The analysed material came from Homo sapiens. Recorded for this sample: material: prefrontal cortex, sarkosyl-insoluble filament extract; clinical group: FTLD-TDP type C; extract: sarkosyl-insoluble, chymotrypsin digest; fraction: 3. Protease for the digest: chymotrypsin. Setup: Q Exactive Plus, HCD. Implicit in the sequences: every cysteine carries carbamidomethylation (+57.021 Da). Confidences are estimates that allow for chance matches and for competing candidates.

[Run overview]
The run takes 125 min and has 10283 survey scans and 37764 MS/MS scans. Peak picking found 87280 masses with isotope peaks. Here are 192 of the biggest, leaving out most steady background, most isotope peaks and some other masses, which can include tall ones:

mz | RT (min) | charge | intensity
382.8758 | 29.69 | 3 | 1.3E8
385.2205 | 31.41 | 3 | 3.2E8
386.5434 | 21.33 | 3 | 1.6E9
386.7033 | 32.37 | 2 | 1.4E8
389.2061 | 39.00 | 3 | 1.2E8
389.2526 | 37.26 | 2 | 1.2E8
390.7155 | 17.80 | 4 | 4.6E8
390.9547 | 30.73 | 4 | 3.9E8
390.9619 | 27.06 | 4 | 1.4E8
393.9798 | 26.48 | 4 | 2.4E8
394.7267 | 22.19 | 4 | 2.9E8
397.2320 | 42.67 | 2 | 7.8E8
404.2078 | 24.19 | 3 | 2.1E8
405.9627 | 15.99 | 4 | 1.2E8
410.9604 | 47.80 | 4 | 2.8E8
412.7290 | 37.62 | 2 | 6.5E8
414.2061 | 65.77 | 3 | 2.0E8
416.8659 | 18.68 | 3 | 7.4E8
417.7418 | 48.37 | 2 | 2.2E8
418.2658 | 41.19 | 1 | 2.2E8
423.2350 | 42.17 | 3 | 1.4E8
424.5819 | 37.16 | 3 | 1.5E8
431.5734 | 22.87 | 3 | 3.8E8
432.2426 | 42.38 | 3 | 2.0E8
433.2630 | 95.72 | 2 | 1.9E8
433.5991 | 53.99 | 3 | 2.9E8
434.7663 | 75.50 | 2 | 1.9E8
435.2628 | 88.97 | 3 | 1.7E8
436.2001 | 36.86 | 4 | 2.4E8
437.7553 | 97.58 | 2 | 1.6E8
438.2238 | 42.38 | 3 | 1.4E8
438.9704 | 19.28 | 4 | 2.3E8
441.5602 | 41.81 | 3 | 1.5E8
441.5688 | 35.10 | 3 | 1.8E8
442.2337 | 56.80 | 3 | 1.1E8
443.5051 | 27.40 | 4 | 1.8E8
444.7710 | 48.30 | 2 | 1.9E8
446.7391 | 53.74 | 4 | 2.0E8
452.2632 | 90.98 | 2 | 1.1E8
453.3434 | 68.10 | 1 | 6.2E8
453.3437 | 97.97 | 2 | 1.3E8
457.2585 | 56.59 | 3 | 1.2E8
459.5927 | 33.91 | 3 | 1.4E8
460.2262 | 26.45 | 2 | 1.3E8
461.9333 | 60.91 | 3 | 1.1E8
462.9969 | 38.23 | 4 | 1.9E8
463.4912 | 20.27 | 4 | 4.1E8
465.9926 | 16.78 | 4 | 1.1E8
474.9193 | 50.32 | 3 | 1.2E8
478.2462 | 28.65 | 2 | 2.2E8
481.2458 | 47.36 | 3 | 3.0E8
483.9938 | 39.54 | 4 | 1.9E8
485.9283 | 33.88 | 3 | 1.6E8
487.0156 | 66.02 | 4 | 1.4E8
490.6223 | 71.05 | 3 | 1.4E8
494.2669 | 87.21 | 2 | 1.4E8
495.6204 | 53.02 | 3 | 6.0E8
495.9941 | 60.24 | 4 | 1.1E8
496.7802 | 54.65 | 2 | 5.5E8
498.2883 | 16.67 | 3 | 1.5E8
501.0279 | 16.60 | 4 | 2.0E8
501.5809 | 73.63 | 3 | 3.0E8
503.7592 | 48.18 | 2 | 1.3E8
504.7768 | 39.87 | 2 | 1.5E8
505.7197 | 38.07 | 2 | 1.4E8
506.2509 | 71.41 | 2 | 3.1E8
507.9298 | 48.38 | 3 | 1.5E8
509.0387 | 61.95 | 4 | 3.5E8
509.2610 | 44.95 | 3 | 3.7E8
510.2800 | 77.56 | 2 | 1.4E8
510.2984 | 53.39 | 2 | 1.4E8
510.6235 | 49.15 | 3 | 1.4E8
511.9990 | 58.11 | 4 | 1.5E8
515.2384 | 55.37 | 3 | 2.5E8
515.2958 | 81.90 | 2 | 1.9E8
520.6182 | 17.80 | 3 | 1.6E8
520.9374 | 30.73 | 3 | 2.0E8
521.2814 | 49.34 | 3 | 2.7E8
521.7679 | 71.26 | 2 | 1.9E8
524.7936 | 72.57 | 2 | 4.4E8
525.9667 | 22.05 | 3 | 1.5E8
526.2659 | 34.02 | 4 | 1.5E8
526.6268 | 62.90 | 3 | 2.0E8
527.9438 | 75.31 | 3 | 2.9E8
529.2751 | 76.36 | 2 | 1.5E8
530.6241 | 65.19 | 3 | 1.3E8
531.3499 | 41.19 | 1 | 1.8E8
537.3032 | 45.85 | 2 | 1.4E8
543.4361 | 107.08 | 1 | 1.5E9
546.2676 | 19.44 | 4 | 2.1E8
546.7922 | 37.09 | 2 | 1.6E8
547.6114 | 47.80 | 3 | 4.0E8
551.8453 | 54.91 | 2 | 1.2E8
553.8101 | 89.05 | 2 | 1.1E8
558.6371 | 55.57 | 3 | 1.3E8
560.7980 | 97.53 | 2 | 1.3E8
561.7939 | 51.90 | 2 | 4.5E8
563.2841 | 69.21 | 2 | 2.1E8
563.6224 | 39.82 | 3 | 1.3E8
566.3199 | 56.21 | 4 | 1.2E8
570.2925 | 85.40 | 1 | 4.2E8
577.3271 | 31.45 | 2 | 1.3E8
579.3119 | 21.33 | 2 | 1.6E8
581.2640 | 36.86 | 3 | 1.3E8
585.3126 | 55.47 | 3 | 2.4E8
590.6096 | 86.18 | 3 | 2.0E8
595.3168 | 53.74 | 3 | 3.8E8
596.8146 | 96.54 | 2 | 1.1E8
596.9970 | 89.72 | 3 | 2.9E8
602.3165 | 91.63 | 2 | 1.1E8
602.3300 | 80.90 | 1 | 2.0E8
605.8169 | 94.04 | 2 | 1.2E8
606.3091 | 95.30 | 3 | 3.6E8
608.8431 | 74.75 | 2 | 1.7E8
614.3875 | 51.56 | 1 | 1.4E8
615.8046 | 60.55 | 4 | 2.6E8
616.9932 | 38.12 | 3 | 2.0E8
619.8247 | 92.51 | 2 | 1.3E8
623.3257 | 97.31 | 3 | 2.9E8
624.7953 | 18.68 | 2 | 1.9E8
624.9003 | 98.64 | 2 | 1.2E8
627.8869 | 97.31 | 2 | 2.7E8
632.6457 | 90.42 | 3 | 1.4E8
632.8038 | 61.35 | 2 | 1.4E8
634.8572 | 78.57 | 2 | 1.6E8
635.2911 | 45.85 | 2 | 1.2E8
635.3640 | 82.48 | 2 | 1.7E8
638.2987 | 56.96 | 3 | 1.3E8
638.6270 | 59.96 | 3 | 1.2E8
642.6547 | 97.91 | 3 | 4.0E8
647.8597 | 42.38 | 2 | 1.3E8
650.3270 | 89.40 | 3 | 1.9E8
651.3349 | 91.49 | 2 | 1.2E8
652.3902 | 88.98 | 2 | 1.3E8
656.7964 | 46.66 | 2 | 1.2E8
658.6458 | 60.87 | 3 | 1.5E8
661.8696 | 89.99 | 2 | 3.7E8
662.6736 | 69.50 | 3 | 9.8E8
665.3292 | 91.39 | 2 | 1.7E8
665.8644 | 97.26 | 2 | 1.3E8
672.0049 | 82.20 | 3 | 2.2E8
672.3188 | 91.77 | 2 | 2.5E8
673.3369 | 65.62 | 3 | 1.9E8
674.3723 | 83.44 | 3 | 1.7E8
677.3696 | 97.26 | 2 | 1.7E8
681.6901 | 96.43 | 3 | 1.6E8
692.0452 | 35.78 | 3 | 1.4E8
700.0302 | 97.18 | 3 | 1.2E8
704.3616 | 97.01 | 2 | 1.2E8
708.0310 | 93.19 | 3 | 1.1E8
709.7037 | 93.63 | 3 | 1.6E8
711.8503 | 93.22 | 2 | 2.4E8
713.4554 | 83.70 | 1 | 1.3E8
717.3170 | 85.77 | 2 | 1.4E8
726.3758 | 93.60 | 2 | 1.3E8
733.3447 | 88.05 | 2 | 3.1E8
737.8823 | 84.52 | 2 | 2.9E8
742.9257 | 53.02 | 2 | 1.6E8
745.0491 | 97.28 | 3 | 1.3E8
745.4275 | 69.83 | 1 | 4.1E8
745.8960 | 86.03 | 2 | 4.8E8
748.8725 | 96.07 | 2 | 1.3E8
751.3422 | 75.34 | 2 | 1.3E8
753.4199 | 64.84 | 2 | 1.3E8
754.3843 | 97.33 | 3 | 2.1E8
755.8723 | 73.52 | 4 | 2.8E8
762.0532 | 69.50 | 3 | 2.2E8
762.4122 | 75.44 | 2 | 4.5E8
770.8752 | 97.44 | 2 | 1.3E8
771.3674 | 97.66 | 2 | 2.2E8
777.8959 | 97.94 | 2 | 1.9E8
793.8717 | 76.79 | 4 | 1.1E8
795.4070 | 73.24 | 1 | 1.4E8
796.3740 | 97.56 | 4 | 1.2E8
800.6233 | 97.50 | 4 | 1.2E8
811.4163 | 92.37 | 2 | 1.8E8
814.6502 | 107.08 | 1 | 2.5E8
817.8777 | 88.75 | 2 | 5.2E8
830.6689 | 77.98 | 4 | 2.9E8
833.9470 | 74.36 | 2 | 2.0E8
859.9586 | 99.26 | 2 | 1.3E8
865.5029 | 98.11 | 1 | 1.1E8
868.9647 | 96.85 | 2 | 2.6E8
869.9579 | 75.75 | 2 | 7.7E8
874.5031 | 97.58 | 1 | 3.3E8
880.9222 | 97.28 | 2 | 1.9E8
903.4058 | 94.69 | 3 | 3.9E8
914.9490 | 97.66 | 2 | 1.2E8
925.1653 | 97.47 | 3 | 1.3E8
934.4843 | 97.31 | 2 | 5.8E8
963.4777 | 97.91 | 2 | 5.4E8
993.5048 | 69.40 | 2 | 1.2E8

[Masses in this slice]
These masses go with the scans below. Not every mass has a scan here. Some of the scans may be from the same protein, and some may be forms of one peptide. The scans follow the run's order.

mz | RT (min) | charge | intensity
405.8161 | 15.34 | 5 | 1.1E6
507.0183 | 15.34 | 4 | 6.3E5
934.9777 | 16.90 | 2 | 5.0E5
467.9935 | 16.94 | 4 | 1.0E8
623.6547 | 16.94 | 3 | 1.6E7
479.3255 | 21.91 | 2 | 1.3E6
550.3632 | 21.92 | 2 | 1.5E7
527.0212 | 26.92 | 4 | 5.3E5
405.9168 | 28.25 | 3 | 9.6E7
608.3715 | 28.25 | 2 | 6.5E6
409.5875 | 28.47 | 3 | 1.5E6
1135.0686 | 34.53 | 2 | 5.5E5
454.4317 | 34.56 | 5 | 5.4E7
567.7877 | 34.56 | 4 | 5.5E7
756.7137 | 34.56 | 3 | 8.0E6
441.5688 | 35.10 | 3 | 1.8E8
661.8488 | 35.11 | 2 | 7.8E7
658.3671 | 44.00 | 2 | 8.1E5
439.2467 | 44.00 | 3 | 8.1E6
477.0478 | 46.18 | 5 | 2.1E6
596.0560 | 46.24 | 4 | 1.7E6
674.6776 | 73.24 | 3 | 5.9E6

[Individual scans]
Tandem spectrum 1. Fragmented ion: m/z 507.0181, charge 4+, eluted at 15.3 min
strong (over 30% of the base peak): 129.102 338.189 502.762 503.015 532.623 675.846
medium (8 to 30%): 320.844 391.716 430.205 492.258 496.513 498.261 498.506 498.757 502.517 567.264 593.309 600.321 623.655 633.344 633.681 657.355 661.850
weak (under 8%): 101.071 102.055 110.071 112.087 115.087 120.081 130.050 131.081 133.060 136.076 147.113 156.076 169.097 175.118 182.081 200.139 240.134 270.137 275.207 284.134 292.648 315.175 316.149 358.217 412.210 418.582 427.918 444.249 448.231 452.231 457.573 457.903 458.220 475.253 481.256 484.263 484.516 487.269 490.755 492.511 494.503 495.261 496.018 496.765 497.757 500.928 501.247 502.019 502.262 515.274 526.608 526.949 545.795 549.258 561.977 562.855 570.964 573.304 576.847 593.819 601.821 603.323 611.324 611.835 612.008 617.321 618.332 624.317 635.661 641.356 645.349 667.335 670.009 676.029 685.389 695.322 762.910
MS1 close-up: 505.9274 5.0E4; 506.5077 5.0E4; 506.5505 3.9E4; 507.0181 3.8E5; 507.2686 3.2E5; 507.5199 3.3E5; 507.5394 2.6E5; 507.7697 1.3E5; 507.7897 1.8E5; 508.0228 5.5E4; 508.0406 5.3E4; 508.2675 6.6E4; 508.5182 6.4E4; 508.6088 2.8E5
Top candidate: SARDHQKLEREARICR (prob. 99%)
Protein: Calcium/calmodulin-dependent protein kinase type II subunit alpha (CAMK2A, Q9UQM7) (or a close relative)
Assignments: 101.071 -> imm(Q); 102.055 -> imm(E); 110.071 -> imm(H); 112.087 -> imm(R-NH3); 131.081 -> a2; 175.118 -> y1; 284.134 -> b5²⁺; 315.175 -> b3; 320.844 -> y7³⁺; 338.189 -> y5²⁺; 412.210 -> b7²⁺; 430.205 -> b4; 444.249 -> y10³⁺; 448.231 -> y3; 502.517 -> precursor-H2O⁴⁺; 502.762 -> precursor-NH3⁴⁺; 503.015 -> precursor-NH3⁴⁺ iso1; 526.608 -> b13³⁺; 532.623 -> y12³⁺; 549.258 -> b5-H2O; 567.264 -> b5; 570.964 -> y13³⁺; 593.309 -> y9-NH3²⁺; 601.821 -> y9²⁺; 611.324 -> b10²⁺; 657.355 -> y10-NH3²⁺; 667.335 -> b11-NH3²⁺; 675.846 -> b11²⁺; 695.322 -> b6

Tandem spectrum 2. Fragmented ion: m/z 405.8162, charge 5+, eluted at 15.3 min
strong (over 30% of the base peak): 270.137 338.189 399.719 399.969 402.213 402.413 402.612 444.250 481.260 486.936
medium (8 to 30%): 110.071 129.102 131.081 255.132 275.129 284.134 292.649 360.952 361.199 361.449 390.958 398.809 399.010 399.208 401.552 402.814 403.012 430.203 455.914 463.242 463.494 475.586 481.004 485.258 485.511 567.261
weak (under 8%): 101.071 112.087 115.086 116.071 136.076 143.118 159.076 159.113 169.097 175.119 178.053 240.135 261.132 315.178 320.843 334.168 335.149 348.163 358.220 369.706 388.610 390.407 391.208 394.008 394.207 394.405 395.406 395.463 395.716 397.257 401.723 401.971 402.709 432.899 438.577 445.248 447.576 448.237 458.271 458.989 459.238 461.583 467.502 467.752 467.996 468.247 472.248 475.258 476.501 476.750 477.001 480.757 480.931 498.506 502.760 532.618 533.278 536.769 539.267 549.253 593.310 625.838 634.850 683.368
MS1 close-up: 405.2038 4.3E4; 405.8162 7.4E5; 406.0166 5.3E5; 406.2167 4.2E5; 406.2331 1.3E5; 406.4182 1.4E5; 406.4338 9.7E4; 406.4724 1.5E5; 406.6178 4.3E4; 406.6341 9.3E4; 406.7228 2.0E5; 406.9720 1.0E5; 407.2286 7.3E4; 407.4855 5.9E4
Same neutral mass as scan 1, in a different charge state and at about the same time. Shared peaks include that scan's b5, b5²⁺, y1, y3, y5²⁺, y7³⁺, y10³⁺ and y12³⁺.
Top candidate: SARDHQKLEREARICR (prob. 99%)
Protein: Calcium/calmodulin-dependent protein kinase type II subunit alpha (CAMK2A, Q9UQM7) (or a close relative)
Assignments: 101.071 -> imm(Q); 110.071 -> imm(H); 112.087 -> imm(R-NH3); 131.081 -> a2; 159.076 -> b2; 175.119 -> y1; 275.129 -> b5-H2O²⁺; 284.134 -> b5²⁺; 315.178 -> b3; 320.843 -> y7³⁺; 335.149 -> y2; 338.189 -> y5²⁺; 348.163 -> b6²⁺; 401.552 -> y9³⁺; 402.213 -> precursor-H2O⁵⁺; 402.413 -> precursor-NH3⁵⁺; 402.612 -> precursor-NH3⁵⁺ iso1; 402.709 -> y6²⁺; 402.814 -> precursor-NH3⁵⁺ iso2; 403.012 -> precursor-NH3⁵⁺ iso3; 430.203 -> b4; 444.250 -> y10³⁺; 448.237 -> y3; 472.248 -> y7-NH3²⁺; 480.757 -> y7²⁺; 486.936 -> y11³⁺; 532.618 -> y12³⁺; 533.278 -> b9²⁺; 536.769 -> y8-NH3²⁺; 539.267 -> a5; 549.253 -> b5-H2O; 567.261 -> b5; 593.310 -> y9-NH3²⁺

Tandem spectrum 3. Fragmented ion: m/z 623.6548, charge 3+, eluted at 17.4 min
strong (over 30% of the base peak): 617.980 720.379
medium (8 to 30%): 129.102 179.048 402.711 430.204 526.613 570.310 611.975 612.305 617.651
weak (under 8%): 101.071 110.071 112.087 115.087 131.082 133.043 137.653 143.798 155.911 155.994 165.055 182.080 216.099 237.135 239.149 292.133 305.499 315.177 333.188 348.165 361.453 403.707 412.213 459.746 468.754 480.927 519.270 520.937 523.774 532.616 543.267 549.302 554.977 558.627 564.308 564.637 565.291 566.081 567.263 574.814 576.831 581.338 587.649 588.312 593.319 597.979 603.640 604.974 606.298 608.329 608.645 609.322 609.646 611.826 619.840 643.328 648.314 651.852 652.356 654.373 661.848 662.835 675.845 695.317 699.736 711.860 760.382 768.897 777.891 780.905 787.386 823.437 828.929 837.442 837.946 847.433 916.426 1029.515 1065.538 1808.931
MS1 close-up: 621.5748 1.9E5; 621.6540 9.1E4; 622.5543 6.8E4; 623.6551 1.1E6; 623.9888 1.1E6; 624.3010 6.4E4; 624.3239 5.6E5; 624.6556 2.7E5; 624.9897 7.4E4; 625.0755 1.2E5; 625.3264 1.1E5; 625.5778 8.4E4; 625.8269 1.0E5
Compared with scan 1, this peptide measures about 156.10 Da lighter. The peaks in common include scan 1's b3, b4, b5, b6, b7²⁺ and b11²⁺. Moved by the same mass, divided by the ion's charge: that scan's y3 to 292.133 (y2 here), y9²⁺ to 523.774 (y8²⁺ here).
Top candidate: SARDHQKLEREARIC (prob. 99%)
Protein: Calcium/calmodulin-dependent protein kinase type II subunit alpha (CAMK2A, Q9UQM7) (or a close relative)
Assignments: 101.071 -> imm(Q); 110.071 -> imm(H); 112.087 -> imm(R-NH3); 131.082 -> a2; 133.043 -> imm(C(cam)); 179.048 -> y1; 292.133 -> y2; 315.177 -> b3; 348.165 -> b6²⁺; 402.711 -> y6²⁺; 412.213 -> b7²⁺; 430.204 -> b4; 459.746 -> b8-H2O²⁺; 468.754 -> b8²⁺; 519.270 -> y4; 523.774 -> y8²⁺; 567.263 -> b5; 617.651 -> precursor-H2O³⁺; 617.980 -> precursor-NH3³⁺; 648.314 -> y5; 651.852 -> y10²⁺; 652.356 -> y10²⁺ iso1; 675.845 -> b11²⁺; 695.317 -> b6; 711.860 -> y11-NH3²⁺; 720.379 -> y11²⁺; 777.891 -> y12²⁺; 780.905 -> b13-NH3²⁺; 787.386 -> y6-NH3; 837.442 -> b14-NH3²⁺; 837.946 -> b14-NH3²⁺ iso1; 847.433 -> y13-NH3²⁺; 916.426 -> y7-NH3; 1029.515 -> y8-NH3; 1065.538 -> b9

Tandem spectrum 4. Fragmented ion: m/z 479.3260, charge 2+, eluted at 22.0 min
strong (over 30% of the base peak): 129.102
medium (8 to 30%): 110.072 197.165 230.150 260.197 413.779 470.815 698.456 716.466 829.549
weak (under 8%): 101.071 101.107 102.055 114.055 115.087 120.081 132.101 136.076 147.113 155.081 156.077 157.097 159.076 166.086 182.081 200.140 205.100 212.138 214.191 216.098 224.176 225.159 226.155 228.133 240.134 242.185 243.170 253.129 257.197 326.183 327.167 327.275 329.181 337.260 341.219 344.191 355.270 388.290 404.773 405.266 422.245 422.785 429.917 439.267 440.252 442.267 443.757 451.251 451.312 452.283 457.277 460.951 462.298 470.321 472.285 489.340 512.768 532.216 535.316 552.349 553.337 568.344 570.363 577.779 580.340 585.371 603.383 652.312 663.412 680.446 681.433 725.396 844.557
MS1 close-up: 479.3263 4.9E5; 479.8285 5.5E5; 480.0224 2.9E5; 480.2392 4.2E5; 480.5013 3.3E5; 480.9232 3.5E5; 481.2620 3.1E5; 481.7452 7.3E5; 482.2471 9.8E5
Top candidate: KIINTKKL (prob. 99%)
Protein: Calcium/calmodulin-dependent protein kinase type II subunit alpha (CAMK2A, Q9UQM7) (or a close relative)
Assignments: 101.107 -> a1; 132.101 -> y1; 214.191 -> a2; 224.176 -> b2-H2O; 225.159 -> b2-NH3; 226.155 -> b4-H2O²⁺; 242.185 -> b2; 243.170 -> y2-NH3; 260.197 -> y2; 326.183 -> int(NTK-H2O); 327.275 -> a3; 329.181 -> int(INT); 337.260 -> b3-H2O; 341.219 -> b6-NH3²⁺; 344.191 -> int(NTK); 355.270 -> b3; 388.290 -> y3; 404.773 -> b7-H2O²⁺; 405.266 -> b7-NH3²⁺; 413.779 -> b7²⁺; 442.267 -> int(IINT); 452.283 -> b4-NH3; 457.277 -> int(INTK); 470.321 -> precursor-H2O²⁺; 470.815 -> precursor-NH3²⁺; 472.285 -> int(NTKK); 489.340 -> y4; 552.349 -> b5-H2O; 553.337 -> b5-NH3; 570.363 -> b5; 585.371 -> y5-H2O; 603.383 -> y5; 680.446 -> b6-H2O; 681.433 -> b6-NH3; 698.456 -> b6; 716.466 -> y6; 829.549 -> y7

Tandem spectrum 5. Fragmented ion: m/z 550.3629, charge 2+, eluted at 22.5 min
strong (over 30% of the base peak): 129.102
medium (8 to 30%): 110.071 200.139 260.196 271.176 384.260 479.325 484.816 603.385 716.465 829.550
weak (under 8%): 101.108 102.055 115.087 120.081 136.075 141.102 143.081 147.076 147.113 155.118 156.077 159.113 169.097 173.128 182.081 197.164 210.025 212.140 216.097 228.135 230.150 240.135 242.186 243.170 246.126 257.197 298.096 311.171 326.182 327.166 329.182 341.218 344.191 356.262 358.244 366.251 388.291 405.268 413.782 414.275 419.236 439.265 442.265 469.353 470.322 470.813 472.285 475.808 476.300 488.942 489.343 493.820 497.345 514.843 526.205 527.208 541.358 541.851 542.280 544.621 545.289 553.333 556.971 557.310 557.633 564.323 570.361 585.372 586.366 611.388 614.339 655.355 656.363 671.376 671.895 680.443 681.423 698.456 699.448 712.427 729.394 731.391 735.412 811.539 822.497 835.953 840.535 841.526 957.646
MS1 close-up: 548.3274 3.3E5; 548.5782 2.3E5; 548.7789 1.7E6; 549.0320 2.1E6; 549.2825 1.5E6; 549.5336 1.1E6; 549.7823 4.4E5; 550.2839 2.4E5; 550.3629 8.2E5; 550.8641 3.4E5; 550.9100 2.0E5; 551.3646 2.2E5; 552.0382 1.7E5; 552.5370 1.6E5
Compared with scan 4, this peptide measures about 142.07 Da heavier. The two peak together, so the shorter may have broken off the longer in the ion source. The peaks in common include scan 4's y2, y3, y4, y5, y6 and y7. Shifted by that mass, divided by the ion's charge: scan 4's b2 to 384.260 (b4 here), b3 to 497.345 (b5 here), b6 to 840.535 (b8 here), b7²⁺ to 484.816 (b9²⁺ here).
Top candidate: AAKIINTKKL (prob. 99%)
Protein: Calcium/calmodulin-dependent protein kinase type II subunit alpha (CAMK2A, Q9UQM7) (or a close relative)
Assignments: 101.108 -> imm(K); 115.087 -> a2; 143.081 -> b2; 200.139 -> int(AK); 212.140 -> int(TK-H2O); 216.097 -> int(NT); 228.135 -> int(IN); 230.150 -> int(TK); 242.186 -> y2-H2O; 243.170 -> y2-NH3; 257.197 -> int(KK); 260.196 -> y2; 271.176 -> b3; 311.171 -> int(INT-H2O); 326.182 -> int(NTK-H2O); 329.182 -> int(INT); 341.218 -> int(IIN); 344.191 -> int(NTK); 358.244 -> int(TKK); 366.251 -> b4-H2O; 384.260 -> b4; 388.291 -> y3; 442.265 -> int(IINT); 469.353 -> a5; 470.322 -> y8-H2O²⁺; 470.813 -> y8-NH3²⁺; 472.285 -> int(NTKK); 475.808 -> b9-H2O²⁺; 476.300 -> b9-NH3²⁺; 479.325 -> y8²⁺; 484.816 -> b9²⁺; 489.343 -> y4; 497.345 -> b5; 514.843 -> y9²⁺; 541.358 -> precursor-H2O²⁺; 541.851 -> precursor-NH3²⁺; 585.372 -> y5-H2O; 603.385 -> y5; 611.388 -> b6; 698.456 -> y6-H2O; 716.465 -> y6; 811.539 -> y7-H2O; 829.550 -> y7; 840.535 -> b8; 957.646 -> y8

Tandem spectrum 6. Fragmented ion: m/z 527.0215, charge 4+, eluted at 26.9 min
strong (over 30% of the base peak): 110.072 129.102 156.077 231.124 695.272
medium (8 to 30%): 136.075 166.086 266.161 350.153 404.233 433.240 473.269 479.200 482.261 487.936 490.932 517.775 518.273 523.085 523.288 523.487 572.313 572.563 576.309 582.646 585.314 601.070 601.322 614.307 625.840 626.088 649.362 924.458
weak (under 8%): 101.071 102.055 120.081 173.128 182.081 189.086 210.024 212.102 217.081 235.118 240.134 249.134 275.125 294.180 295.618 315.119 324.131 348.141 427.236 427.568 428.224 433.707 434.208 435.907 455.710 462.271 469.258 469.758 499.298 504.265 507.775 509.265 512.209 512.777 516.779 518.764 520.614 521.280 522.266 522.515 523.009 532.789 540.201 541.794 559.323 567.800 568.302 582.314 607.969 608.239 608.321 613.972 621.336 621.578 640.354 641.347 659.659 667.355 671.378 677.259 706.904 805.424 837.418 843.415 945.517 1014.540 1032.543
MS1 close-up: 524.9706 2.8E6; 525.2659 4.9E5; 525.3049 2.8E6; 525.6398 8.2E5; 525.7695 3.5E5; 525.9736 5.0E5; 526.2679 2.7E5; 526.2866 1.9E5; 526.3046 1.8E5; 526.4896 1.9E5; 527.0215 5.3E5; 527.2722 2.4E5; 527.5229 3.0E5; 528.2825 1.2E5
Top candidate: KHPNIVRLHDSISEEGHH (prob. 99%)
Protein: Calcium/calmodulin-dependent protein kinase type II subunit alpha (CAMK2A, Q9UQM7)
Assignments: 102.055 -> imm(E); 110.072 -> imm(H); 156.077 -> y1; 249.134 -> b2-NH3; 266.161 -> b2; 275.125 -> y2-H2O; 295.618 -> y5-H2O²⁺; 324.131 -> int(EGH); 348.141 -> y6²⁺; 350.153 -> y3; 404.233 -> b10³⁺; 433.240 -> b11³⁺; 479.200 -> y4; 522.515 -> precursor-H2O⁴⁺; 608.239 -> y5; 613.972 -> y16³⁺; 614.307 -> y16³⁺ iso1; 640.354 -> b11-H2O²⁺; 649.362 -> b11²⁺; 659.659 -> y17³⁺; 677.259 -> y6-H2O; 695.272 -> y6; 805.424 -> b14-NH3²⁺

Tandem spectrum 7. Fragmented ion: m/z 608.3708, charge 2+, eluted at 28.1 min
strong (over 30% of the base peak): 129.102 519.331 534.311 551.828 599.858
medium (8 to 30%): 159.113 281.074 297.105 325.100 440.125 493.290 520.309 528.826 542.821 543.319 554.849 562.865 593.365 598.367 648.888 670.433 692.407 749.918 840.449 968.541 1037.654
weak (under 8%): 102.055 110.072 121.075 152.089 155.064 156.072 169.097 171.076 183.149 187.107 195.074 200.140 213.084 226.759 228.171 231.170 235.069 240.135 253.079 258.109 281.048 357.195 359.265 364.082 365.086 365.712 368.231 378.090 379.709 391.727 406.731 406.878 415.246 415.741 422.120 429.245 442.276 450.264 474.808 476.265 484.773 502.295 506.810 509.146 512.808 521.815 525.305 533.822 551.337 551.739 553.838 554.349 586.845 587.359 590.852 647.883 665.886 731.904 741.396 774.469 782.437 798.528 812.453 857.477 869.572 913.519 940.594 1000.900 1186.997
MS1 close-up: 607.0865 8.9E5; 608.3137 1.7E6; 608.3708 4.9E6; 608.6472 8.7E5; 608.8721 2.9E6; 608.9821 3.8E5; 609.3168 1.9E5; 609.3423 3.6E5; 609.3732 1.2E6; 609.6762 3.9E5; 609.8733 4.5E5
Top candidate: SVVRRCVKVL (prob. 99%)
Protein: Calcium/calmodulin-dependent protein kinase type II subunit alpha (CAMK2A, Q9UQM7)
Assignments: 159.113 -> a2; 169.097 -> b2-H2O; 187.107 -> b2; 231.170 -> y2; 359.265 -> y3; 379.709 -> b6²⁺; 429.245 -> b7²⁺; 442.276 -> b4; 484.773 -> b8-NH3²⁺; 493.290 -> b8²⁺; 506.810 -> y8-NH3²⁺; 533.822 -> b9-H2O²⁺; 534.311 -> b9-NH3²⁺; 542.821 -> b9²⁺; 543.319 -> b9²⁺ iso1; 599.858 -> precursor-NH3²⁺; 774.469 -> y6; 840.449 -> b7-NH3; 857.477 -> b7; 968.541 -> b8-NH3

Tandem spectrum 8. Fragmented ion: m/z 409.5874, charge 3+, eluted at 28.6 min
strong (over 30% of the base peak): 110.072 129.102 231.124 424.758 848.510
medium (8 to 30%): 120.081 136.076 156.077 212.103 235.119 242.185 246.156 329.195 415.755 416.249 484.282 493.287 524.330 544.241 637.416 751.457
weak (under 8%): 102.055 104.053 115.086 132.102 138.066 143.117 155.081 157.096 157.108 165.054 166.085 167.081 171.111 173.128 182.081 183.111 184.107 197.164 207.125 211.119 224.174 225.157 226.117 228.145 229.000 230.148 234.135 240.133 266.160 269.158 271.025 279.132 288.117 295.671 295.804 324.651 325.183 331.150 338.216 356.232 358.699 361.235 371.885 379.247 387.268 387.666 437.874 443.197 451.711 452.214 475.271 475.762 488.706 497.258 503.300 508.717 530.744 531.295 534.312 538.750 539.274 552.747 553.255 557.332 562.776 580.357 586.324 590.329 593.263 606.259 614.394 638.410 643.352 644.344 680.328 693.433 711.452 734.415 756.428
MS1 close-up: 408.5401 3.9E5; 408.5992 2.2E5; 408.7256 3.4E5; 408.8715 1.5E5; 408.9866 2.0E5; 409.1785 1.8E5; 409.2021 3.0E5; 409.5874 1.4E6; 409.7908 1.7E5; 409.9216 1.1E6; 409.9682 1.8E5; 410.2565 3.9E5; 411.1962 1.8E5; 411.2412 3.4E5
Top candidate: LKHPNIVRLH (prob. 99%)
Protein: Calcium/calmodulin-dependent protein kinase type II subunit alpha (CAMK2A, Q9UQM7) (or a close relative)
Assignments: 110.072 -> imm(H); 138.066 -> y1-H2O; 156.077 -> y1; 224.174 -> b2-H2O; 225.157 -> b2-NH3; 242.185 -> b2; 269.158 -> y2; 295.671 -> b5²⁺; 329.195 -> y8³⁺; 361.235 -> b3-H2O; 379.247 -> b3; 416.249 -> y7-NH3²⁺; 424.758 -> y7²⁺; 493.287 -> y8²⁺; 524.330 -> y4; 557.332 -> y9²⁺; 580.357 -> int(PNIVR); 637.416 -> y5; 751.457 -> y6; 848.510 -> y7

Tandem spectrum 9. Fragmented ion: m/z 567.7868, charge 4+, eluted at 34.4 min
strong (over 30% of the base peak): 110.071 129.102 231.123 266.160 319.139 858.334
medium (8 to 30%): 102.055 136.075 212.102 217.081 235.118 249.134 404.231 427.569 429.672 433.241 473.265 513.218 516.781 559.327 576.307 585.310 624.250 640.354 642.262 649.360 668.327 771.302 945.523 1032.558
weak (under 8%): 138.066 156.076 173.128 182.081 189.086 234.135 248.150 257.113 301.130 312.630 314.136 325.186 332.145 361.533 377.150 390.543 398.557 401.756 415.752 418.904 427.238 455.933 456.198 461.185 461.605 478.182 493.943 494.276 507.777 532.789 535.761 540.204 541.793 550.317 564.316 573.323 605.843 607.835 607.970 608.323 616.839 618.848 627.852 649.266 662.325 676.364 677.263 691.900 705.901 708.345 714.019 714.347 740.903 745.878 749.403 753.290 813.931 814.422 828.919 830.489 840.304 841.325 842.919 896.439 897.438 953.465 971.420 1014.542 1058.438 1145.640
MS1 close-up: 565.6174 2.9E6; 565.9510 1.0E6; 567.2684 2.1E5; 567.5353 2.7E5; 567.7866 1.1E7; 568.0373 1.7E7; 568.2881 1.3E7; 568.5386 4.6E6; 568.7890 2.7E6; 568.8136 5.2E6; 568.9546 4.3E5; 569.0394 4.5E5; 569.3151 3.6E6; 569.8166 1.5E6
Compared with scan 6, the neutral mass is about 163.06 Da heavier. Recurring here: that scan's b2, b10³⁺, b11²⁺ and b11³⁺. Moved by the same mass: that scan's y1 to 319.139 (y2 here), y3 to 513.218 (y4 here), y4 to 642.262 (y5 here), y5 to 771.302 (y6 here), y6 to 858.334 (y7 here).
Top candidate: KHPNIVRLHDSISEEGHHY (prob. 99%)
Protein: Calcium/calmodulin-dependent protein kinase type II subunit alpha (CAMK2A, Q9UQM7)
Assignments: 102.055 -> imm(E); 110.071 -> imm(H); 136.075 -> imm(Y); 182.081 -> y1; 189.086 -> int(SE-CO); 212.102 -> int(PN); 217.081 -> int(SE); 235.118 -> int(HP); 248.150 -> b2-H2O; 249.134 -> b2-NH3; 257.113 -> y4²⁺; 266.160 -> b2; 301.130 -> y2-H2O; 312.630 -> y5-H2O²⁺; 319.139 -> y2; 325.186 -> int(PNI); 332.145 -> int(GHH); 377.150 -> y6-H2O²⁺; 404.231 -> b10³⁺; 429.672 -> y7²⁺; 433.241 -> b11³⁺; 456.198 -> y3; 461.185 -> int(EGHH); 513.218 -> y4; 535.761 -> y18⁴⁺; 605.843 -> b10²⁺; 624.250 -> y5-H2O; 640.354 -> b11-H2O²⁺; 642.262 -> y5; 649.360 -> b11²⁺; 668.327 -> y17³⁺; 705.901 -> b12²⁺; 714.019 -> y18³⁺; 714.347 -> y18³⁺ iso1; 740.903 -> b13-NH3²⁺; 753.290 -> y6-H2O; 771.302 -> y6; 813.931 -> b14²⁺; 858.334 -> y7; 896.439 -> y15²⁺; 953.465 -> y16²⁺; 971.420 -> y8

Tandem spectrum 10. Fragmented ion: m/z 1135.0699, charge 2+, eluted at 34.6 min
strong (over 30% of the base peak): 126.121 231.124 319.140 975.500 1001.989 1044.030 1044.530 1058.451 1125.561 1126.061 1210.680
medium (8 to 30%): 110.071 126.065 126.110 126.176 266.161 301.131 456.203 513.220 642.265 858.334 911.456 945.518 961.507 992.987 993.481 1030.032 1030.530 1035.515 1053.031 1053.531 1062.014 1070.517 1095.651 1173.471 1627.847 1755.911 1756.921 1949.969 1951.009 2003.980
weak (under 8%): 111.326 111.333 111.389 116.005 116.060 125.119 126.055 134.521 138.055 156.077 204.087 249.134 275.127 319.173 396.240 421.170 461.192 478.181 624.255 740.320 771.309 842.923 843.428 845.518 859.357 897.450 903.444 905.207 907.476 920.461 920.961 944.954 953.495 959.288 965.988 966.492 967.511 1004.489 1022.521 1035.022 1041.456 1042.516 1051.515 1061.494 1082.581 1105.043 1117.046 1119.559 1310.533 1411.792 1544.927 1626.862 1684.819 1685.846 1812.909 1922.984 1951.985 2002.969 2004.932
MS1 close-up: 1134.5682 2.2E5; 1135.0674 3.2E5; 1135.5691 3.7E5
Top candidate: KHPNIVRLHDSISEEGHHY with an M+1 precursor (prob. 99%)
Protein: Calcium/calmodulin-dependent protein kinase type II subunit alpha (CAMK2A, Q9UQM7)
Assignments: 110.071 -> imm(H); 249.134 -> b2-NH3; 266.161 -> b2; 275.127 -> int(HH); 301.131 -> y2-H2O; 319.140 -> y2; 456.203 -> y3; 461.192 -> int(EGHH); 513.220 -> y4; 624.255 -> y5-H2O; 642.265 -> y5; 771.309 -> y6; 858.334 -> y7; 944.954 -> y16-NH3²⁺; 966.492 -> b17-H2O²⁺; 975.500 -> b17²⁺; 992.987 -> y17-H2O²⁺; 993.481 -> y17-NH3²⁺; 1001.989 -> y17²⁺; 1035.022 -> b18-H2O²⁺; 1035.515 -> b18-NH3²⁺; 1044.030 -> b18²⁺; 1044.530 -> b18²⁺ iso1; 1058.451 -> y9; 1062.014 -> y18-NH3²⁺; 1070.517 -> y18²⁺; 1095.651 -> b9; 1125.561 -> precursor-H2O²⁺; 1126.061 -> precursor-NH3²⁺; 1173.471 -> y10; 1210.680 -> b10; 1310.533 -> y11; 1626.862 -> b14; 1755.911 -> b15; 1756.921 -> b15 iso1; 2002.969 -> y17; 2003.980 -> y17 iso1

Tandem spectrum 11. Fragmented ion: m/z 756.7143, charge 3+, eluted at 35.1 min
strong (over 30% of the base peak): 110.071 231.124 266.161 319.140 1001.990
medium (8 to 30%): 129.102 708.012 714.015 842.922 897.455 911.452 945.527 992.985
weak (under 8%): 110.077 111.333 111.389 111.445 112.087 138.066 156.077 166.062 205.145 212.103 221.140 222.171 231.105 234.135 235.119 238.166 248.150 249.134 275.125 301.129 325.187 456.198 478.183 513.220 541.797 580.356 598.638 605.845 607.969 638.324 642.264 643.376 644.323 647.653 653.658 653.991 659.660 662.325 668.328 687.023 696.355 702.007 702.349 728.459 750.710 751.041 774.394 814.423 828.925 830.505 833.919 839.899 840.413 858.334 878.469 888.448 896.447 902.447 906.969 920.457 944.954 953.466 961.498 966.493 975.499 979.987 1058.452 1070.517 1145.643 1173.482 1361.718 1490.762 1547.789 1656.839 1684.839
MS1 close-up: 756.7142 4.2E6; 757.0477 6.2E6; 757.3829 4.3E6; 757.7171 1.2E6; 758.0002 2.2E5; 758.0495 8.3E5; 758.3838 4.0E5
The same neutral mass as scan 9, at another charge. Recurring here: scan 9's y3, y4, y5, y7, y15²⁺, y16²⁺, y17³⁺ and y18³⁺.
Top candidate: KHPNIVRLHDSISEEGHHY (prob. 99%)
Protein: Calcium/calmodulin-dependent protein kinase type II subunit alpha (CAMK2A, Q9UQM7)
Assignments: 110.071 -> imm(H); 112.087 -> imm(R-NH3); 212.103 -> int(PN); 235.119 -> int(HP); 238.166 -> a2; 248.150 -> b2-H2O; 249.134 -> b2-NH3; 266.161 -> b2; 275.125 -> int(HH); 301.129 -> y2-H2O; 319.140 -> y2; 325.187 -> int(PNI); 456.198 -> y3; 513.220 -> y4; 580.356 -> int(PNIVR); 605.845 -> b10²⁺; 642.264 -> y5; 668.328 -> y17³⁺; 714.015 -> y18³⁺; 750.710 -> precursor-H2O³⁺; 751.041 -> precursor-NH3³⁺; 839.899 -> y14²⁺; 858.334 -> y7; 896.447 -> y15²⁺; 906.969 -> b16²⁺; 944.954 -> y16-NH3²⁺; 953.466 -> y16²⁺; 966.493 -> b17-H2O²⁺; 975.499 -> b17²⁺; 992.985 -> y17-H2O²⁺; 1001.990 -> y17²⁺; 1058.452 -> y9; 1070.517 -> y18²⁺; 1173.482 -> y10

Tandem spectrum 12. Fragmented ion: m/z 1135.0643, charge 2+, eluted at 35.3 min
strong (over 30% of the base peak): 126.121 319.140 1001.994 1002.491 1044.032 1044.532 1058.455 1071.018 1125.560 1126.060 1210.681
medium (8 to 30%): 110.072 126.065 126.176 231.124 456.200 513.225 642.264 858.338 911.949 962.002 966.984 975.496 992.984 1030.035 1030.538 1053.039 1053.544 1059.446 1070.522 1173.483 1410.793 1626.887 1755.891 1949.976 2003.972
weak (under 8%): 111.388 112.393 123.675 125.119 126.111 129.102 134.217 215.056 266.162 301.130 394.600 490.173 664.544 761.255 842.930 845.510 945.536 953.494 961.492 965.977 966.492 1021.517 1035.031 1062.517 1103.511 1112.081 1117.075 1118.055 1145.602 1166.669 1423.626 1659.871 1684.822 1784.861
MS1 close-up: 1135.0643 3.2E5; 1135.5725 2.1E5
Top candidate: KHPNIVRLHDSISEEGHHY with an M+1 precursor (prob. 99%)
Protein: Calcium/calmodulin-dependent protein kinase type II subunit alpha (CAMK2A, Q9UQM7)
Assignments: 110.072 -> imm(H); 266.162 -> b2; 301.130 -> y2-H2O; 319.140 -> y2; 456.200 -> y3; 513.225 -> y4; 642.264 -> y5; 845.510 -> b7; 858.338 -> y7; 966.492 -> b17-H2O²⁺; 966.984 -> b17-NH3²⁺; 975.496 -> b17²⁺; 992.984 -> y17-H2O²⁺; 1001.994 -> y17²⁺; 1002.491 -> y17²⁺ iso1; 1035.031 -> b18-H2O²⁺; 1044.032 -> b18²⁺; 1044.532 -> b18²⁺ iso1; 1058.455 -> y9; 1070.522 -> y18²⁺; 1071.018 -> y18²⁺ iso1; 1125.560 -> precursor-H2O²⁺; 1126.060 -> precursor-NH3²⁺; 1173.483 -> y10; 1210.681 -> b10; 1410.793 -> b12; 1423.626 -> y12; 1626.887 -> b14

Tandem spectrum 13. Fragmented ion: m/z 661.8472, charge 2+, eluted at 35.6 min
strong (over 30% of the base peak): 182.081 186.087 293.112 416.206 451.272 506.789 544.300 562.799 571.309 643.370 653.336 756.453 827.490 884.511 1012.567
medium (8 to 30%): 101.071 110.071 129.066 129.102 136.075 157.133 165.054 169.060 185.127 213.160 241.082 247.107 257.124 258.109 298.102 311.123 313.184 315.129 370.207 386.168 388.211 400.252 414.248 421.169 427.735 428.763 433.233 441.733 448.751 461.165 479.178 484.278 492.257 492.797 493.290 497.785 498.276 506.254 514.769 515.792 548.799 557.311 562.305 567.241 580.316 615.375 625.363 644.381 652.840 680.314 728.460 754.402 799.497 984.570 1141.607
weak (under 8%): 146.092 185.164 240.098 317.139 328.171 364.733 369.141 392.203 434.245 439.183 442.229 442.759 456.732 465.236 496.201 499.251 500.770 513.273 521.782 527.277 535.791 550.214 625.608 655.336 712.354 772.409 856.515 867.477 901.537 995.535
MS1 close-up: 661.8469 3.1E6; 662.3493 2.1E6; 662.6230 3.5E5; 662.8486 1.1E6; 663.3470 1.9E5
Top candidate: RCVKVLAGQEY (prob. 99%)
Protein: Calcium/calmodulin-dependent protein kinase type II subunit alpha (CAMK2A, Q9UQM7)
Assignments: 101.071 -> imm(Q); 129.066 -> int(AG); 136.075 -> imm(Y); 157.133 -> int(LA-CO); 182.081 -> y1; 185.127 -> int(LA); 185.164 -> int(VL-CO); 186.087 -> int(GQ); 213.160 -> int(VL); 240.098 -> int(QE-H2O); 257.124 -> int(AGQ); 258.109 -> int(QE); 293.112 -> y2-H2O; 311.123 -> y2; 313.184 -> b5-H2O²⁺; 315.129 -> int(GQE); 317.139 -> b2; 370.207 -> int(LAGQ); 386.168 -> int(AGQE); 388.211 -> a3; 414.248 -> b7²⁺; 416.206 -> b3; 421.169 -> y3-H2O; 434.245 -> b8-NH3²⁺; 439.183 -> y3; 442.759 -> b8²⁺; 479.178 -> y4-NH3; 496.201 -> y4; 497.785 -> b9-H2O²⁺; 498.276 -> b9-NH3²⁺; 506.789 -> b9²⁺; 527.277 -> b4-NH3; 544.300 -> b4; 550.214 -> y5-NH3; 562.305 -> b10-H2O²⁺; 562.799 -> b10-NH3²⁺; 567.241 -> y5; 571.309 -> b10²⁺; 615.375 -> a5; 625.363 -> b5-H2O; 643.370 -> b5; 652.840 -> precursor-H2O²⁺; 653.336 -> precursor-NH3²⁺; 728.460 -> a6; 756.453 -> b6; 799.497 -> a7; 827.490 -> b7; 856.515 -> a8; 867.477 -> b8-NH3; 884.511 -> b8; 984.570 -> a9; 995.535 -> b9-NH3; 1012.567 -> b9; 1141.607 -> b10

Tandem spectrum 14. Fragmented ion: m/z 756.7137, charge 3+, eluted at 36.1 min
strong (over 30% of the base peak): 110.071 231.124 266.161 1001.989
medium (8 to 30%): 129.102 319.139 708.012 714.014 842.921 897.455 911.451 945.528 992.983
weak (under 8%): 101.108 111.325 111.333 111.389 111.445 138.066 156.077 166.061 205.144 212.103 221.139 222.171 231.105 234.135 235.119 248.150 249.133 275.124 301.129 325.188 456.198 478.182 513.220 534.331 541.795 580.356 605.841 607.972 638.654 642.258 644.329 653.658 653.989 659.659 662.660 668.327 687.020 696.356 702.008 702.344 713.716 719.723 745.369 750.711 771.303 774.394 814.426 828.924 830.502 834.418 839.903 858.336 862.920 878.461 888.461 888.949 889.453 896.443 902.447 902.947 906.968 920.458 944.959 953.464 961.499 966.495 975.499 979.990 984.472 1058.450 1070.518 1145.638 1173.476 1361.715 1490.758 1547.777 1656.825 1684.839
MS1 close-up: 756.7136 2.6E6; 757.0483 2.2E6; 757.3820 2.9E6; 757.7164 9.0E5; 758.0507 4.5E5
Same neutral mass as scan 9, at another charge, but 2 min later. Shared peaks include that scan's y4, y5, y6, y7, y15²⁺, y16²⁺, y17³⁺ and y18³⁺.
Top candidate: KHPNIVRLHDSISEEGHHY (prob. 99%)
Protein: Calcium/calmodulin-dependent protein kinase type II subunit alpha (CAMK2A, Q9UQM7)
Assignments: 101.108 -> a1; 110.071 -> imm(H); 212.103 -> int(PN); 235.119 -> int(HP); 248.150 -> b2-H2O; 249.133 -> b2-NH3; 266.161 -> b2; 275.124 -> int(HH); 301.129 -> y2-H2O; 319.139 -> y2; 325.188 -> int(PNI); 456.198 -> y3; 513.220 -> y4; 580.356 -> int(PNIVR); 605.841 -> b10²⁺; 642.258 -> y5; 668.327 -> y17³⁺; 714.014 -> y18³⁺; 750.711 -> precursor-H2O³⁺; 771.303 -> y6; 839.903 -> y14²⁺; 858.336 -> y7; 878.461 -> b15²⁺; 896.443 -> y15²⁺; 906.968 -> b16²⁺; 953.464 -> y16²⁺; 966.495 -> b17-H2O²⁺; 975.499 -> b17²⁺; 992.983 -> y17-H2O²⁺; 1001.989 -> y17²⁺; 1058.450 -> y9; 1070.518 -> y18²⁺; 1173.476 -> y10

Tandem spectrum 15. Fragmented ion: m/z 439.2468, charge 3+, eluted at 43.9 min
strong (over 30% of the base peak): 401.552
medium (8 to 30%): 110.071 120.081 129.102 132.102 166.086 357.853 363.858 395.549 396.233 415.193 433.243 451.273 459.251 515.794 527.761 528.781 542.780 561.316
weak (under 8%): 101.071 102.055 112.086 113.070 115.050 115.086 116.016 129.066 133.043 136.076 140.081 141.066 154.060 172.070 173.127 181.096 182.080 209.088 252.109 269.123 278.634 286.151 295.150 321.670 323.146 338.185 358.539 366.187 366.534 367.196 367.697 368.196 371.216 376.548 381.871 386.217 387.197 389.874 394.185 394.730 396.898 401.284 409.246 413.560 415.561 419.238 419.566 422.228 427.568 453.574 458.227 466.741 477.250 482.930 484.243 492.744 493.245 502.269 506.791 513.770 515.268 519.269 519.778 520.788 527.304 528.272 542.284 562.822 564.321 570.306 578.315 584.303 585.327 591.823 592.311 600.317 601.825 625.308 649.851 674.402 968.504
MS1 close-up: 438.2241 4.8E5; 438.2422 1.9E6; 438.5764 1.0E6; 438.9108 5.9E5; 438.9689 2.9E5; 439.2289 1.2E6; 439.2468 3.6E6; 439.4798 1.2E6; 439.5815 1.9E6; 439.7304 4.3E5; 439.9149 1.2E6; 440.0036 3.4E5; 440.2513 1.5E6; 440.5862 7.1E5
Top candidate: EREARICRLL (prob. 99%)
Protein: Calcium/calmodulin-dependent protein kinase type II subunit alpha (CAMK2A, Q9UQM7) (or a close relative)
Assignments: 102.055 -> a1; 112.086 -> imm(R-NH3); 132.102 -> y1; 133.043 -> imm(C(cam)); 269.123 -> b2-NH3; 286.151 -> b2; 321.670 -> b5²⁺; 387.197 -> a3; 396.233 -> y9³⁺; 401.284 -> y3; 415.193 -> b3; 433.243 -> precursor-H2O³⁺; 451.273 -> y7²⁺; 458.227 -> b7²⁺; 506.791 -> y8-H2O²⁺; 515.794 -> y8²⁺; 527.761 -> b8-NH3²⁺; 561.316 -> y4; 584.303 -> b9-NH3²⁺; 585.327 -> y9-NH3²⁺; 625.308 -> b5-NH3; 674.402 -> y5

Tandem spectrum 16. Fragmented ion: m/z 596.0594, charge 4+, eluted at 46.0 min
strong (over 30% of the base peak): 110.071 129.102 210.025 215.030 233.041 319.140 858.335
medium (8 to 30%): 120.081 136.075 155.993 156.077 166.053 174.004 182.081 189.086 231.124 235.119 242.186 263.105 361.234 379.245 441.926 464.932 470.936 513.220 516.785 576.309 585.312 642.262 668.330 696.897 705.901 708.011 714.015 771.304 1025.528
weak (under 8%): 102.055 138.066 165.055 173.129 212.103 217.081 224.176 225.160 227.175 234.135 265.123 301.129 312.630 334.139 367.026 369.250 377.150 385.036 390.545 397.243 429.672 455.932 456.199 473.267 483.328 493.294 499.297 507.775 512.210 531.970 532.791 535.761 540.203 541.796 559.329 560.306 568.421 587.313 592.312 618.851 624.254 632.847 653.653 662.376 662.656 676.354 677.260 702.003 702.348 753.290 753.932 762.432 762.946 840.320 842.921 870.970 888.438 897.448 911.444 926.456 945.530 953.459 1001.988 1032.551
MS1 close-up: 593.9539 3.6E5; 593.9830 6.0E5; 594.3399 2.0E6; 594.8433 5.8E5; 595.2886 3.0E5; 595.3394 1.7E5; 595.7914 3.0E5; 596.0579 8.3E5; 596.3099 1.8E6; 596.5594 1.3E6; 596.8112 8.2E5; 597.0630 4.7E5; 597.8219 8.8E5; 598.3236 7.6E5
Relative to scan 11, the neutral mass is about 113.09 Da heavier. The peaks in common include that scan's y3, y4, y5, y7, y16²⁺, y17²⁺, y17³⁺ and y18³⁺. Moved by the same mass: scan 11's b2 to 379.245 (b3 here).
Top candidate: LKHPNIVRLHDSISEEGHHY (prob. 99%)
Protein: Calcium/calmodulin-dependent protein kinase type II subunit alpha (CAMK2A, Q9UQM7)
Assignments: 102.055 -> imm(E); 110.071 -> imm(H); 136.075 -> imm(Y); 182.081 -> y1; 224.176 -> b2-H2O; 225.160 -> b2-NH3; 242.186 -> b2; 301.129 -> y2-H2O; 312.630 -> y5-H2O²⁺; 319.140 -> y2; 361.234 -> b3-H2O; 377.150 -> y6-H2O²⁺; 379.245 -> b3; 429.672 -> y7²⁺; 441.926 -> b11³⁺; 456.199 -> y3; 470.936 -> b12³⁺; 513.220 -> y4; 535.761 -> y18⁴⁺; 624.254 -> y5-H2O; 642.262 -> y5; 668.330 -> y17³⁺; 696.897 -> b12-H2O²⁺; 705.901 -> b12²⁺; 714.015 -> y18³⁺; 753.290 -> y6-H2O; 753.932 -> b13-NH3²⁺; 771.304 -> y6; 840.320 -> y7-H2O; 858.335 -> y7; 953.459 -> y16²⁺; 1001.988 -> y17²⁺

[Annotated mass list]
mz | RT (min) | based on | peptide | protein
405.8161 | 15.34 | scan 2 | SARDHQKLEREARICR | CAMK2A (or a close relative)
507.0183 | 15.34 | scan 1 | SARDHQKLEREARICR | CAMK2A (or a close relative)
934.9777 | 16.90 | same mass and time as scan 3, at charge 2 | SARDHQKLEREARIC | CAMK2A (or a close relative)
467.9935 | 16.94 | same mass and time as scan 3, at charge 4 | SARDHQKLEREARIC | CAMK2A (or a close relative)
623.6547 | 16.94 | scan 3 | SARDHQKLEREARIC | CAMK2A (or a close relative)
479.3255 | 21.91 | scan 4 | KIINTKKL | CAMK2A (or a close relative)
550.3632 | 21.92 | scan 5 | AAKIINTKKL | CAMK2A (or a close relative)
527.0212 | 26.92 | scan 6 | KHPNIVRLHDSISEEGHH | CAMK2A
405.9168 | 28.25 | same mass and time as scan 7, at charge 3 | SVVRRCVKVL | CAMK2A
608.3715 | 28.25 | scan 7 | SVVRRCVKVL | CAMK2A
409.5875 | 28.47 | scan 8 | LKHPNIVRLH | CAMK2A (or a close relative)
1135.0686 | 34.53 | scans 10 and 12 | KHPNIVRLHDSISEEGHHY with an M+1 precursor | CAMK2A
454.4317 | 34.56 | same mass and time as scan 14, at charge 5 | KHPNIVRLHDSISEEGHHY | CAMK2A
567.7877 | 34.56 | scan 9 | KHPNIVRLHDSISEEGHHY | CAMK2A
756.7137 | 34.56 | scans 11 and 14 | KHPNIVRLHDSISEEGHHY | CAMK2A
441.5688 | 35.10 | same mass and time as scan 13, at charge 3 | RCVKVLAGQEY | CAMK2A
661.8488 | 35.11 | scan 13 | RCVKVLAGQEY | CAMK2A
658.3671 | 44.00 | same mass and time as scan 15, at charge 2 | EREARICRLL | CAMK2A (or a close relative)
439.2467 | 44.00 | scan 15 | EREARICRLL | CAMK2A (or a close relative)
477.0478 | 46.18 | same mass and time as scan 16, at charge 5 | LKHPNIVRLHDSISEEGHHY | CAMK2A
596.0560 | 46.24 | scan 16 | LKHPNIVRLHDSISEEGHHY | CAMK2A
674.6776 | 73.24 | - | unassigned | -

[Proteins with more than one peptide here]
- Scans 1, 2, 3, 4, 5, 6, 7, 8, 9, 10, 11, 12, 13, 14, 15 and 16: 11 peptides of Calcium/calmodulin-dependent protein kinase type II subunit alpha (CAMK2A, Q9UQM7). These scans cover residues 25-86 of its 478 residues. 6 of the peptides could also come from a close relative.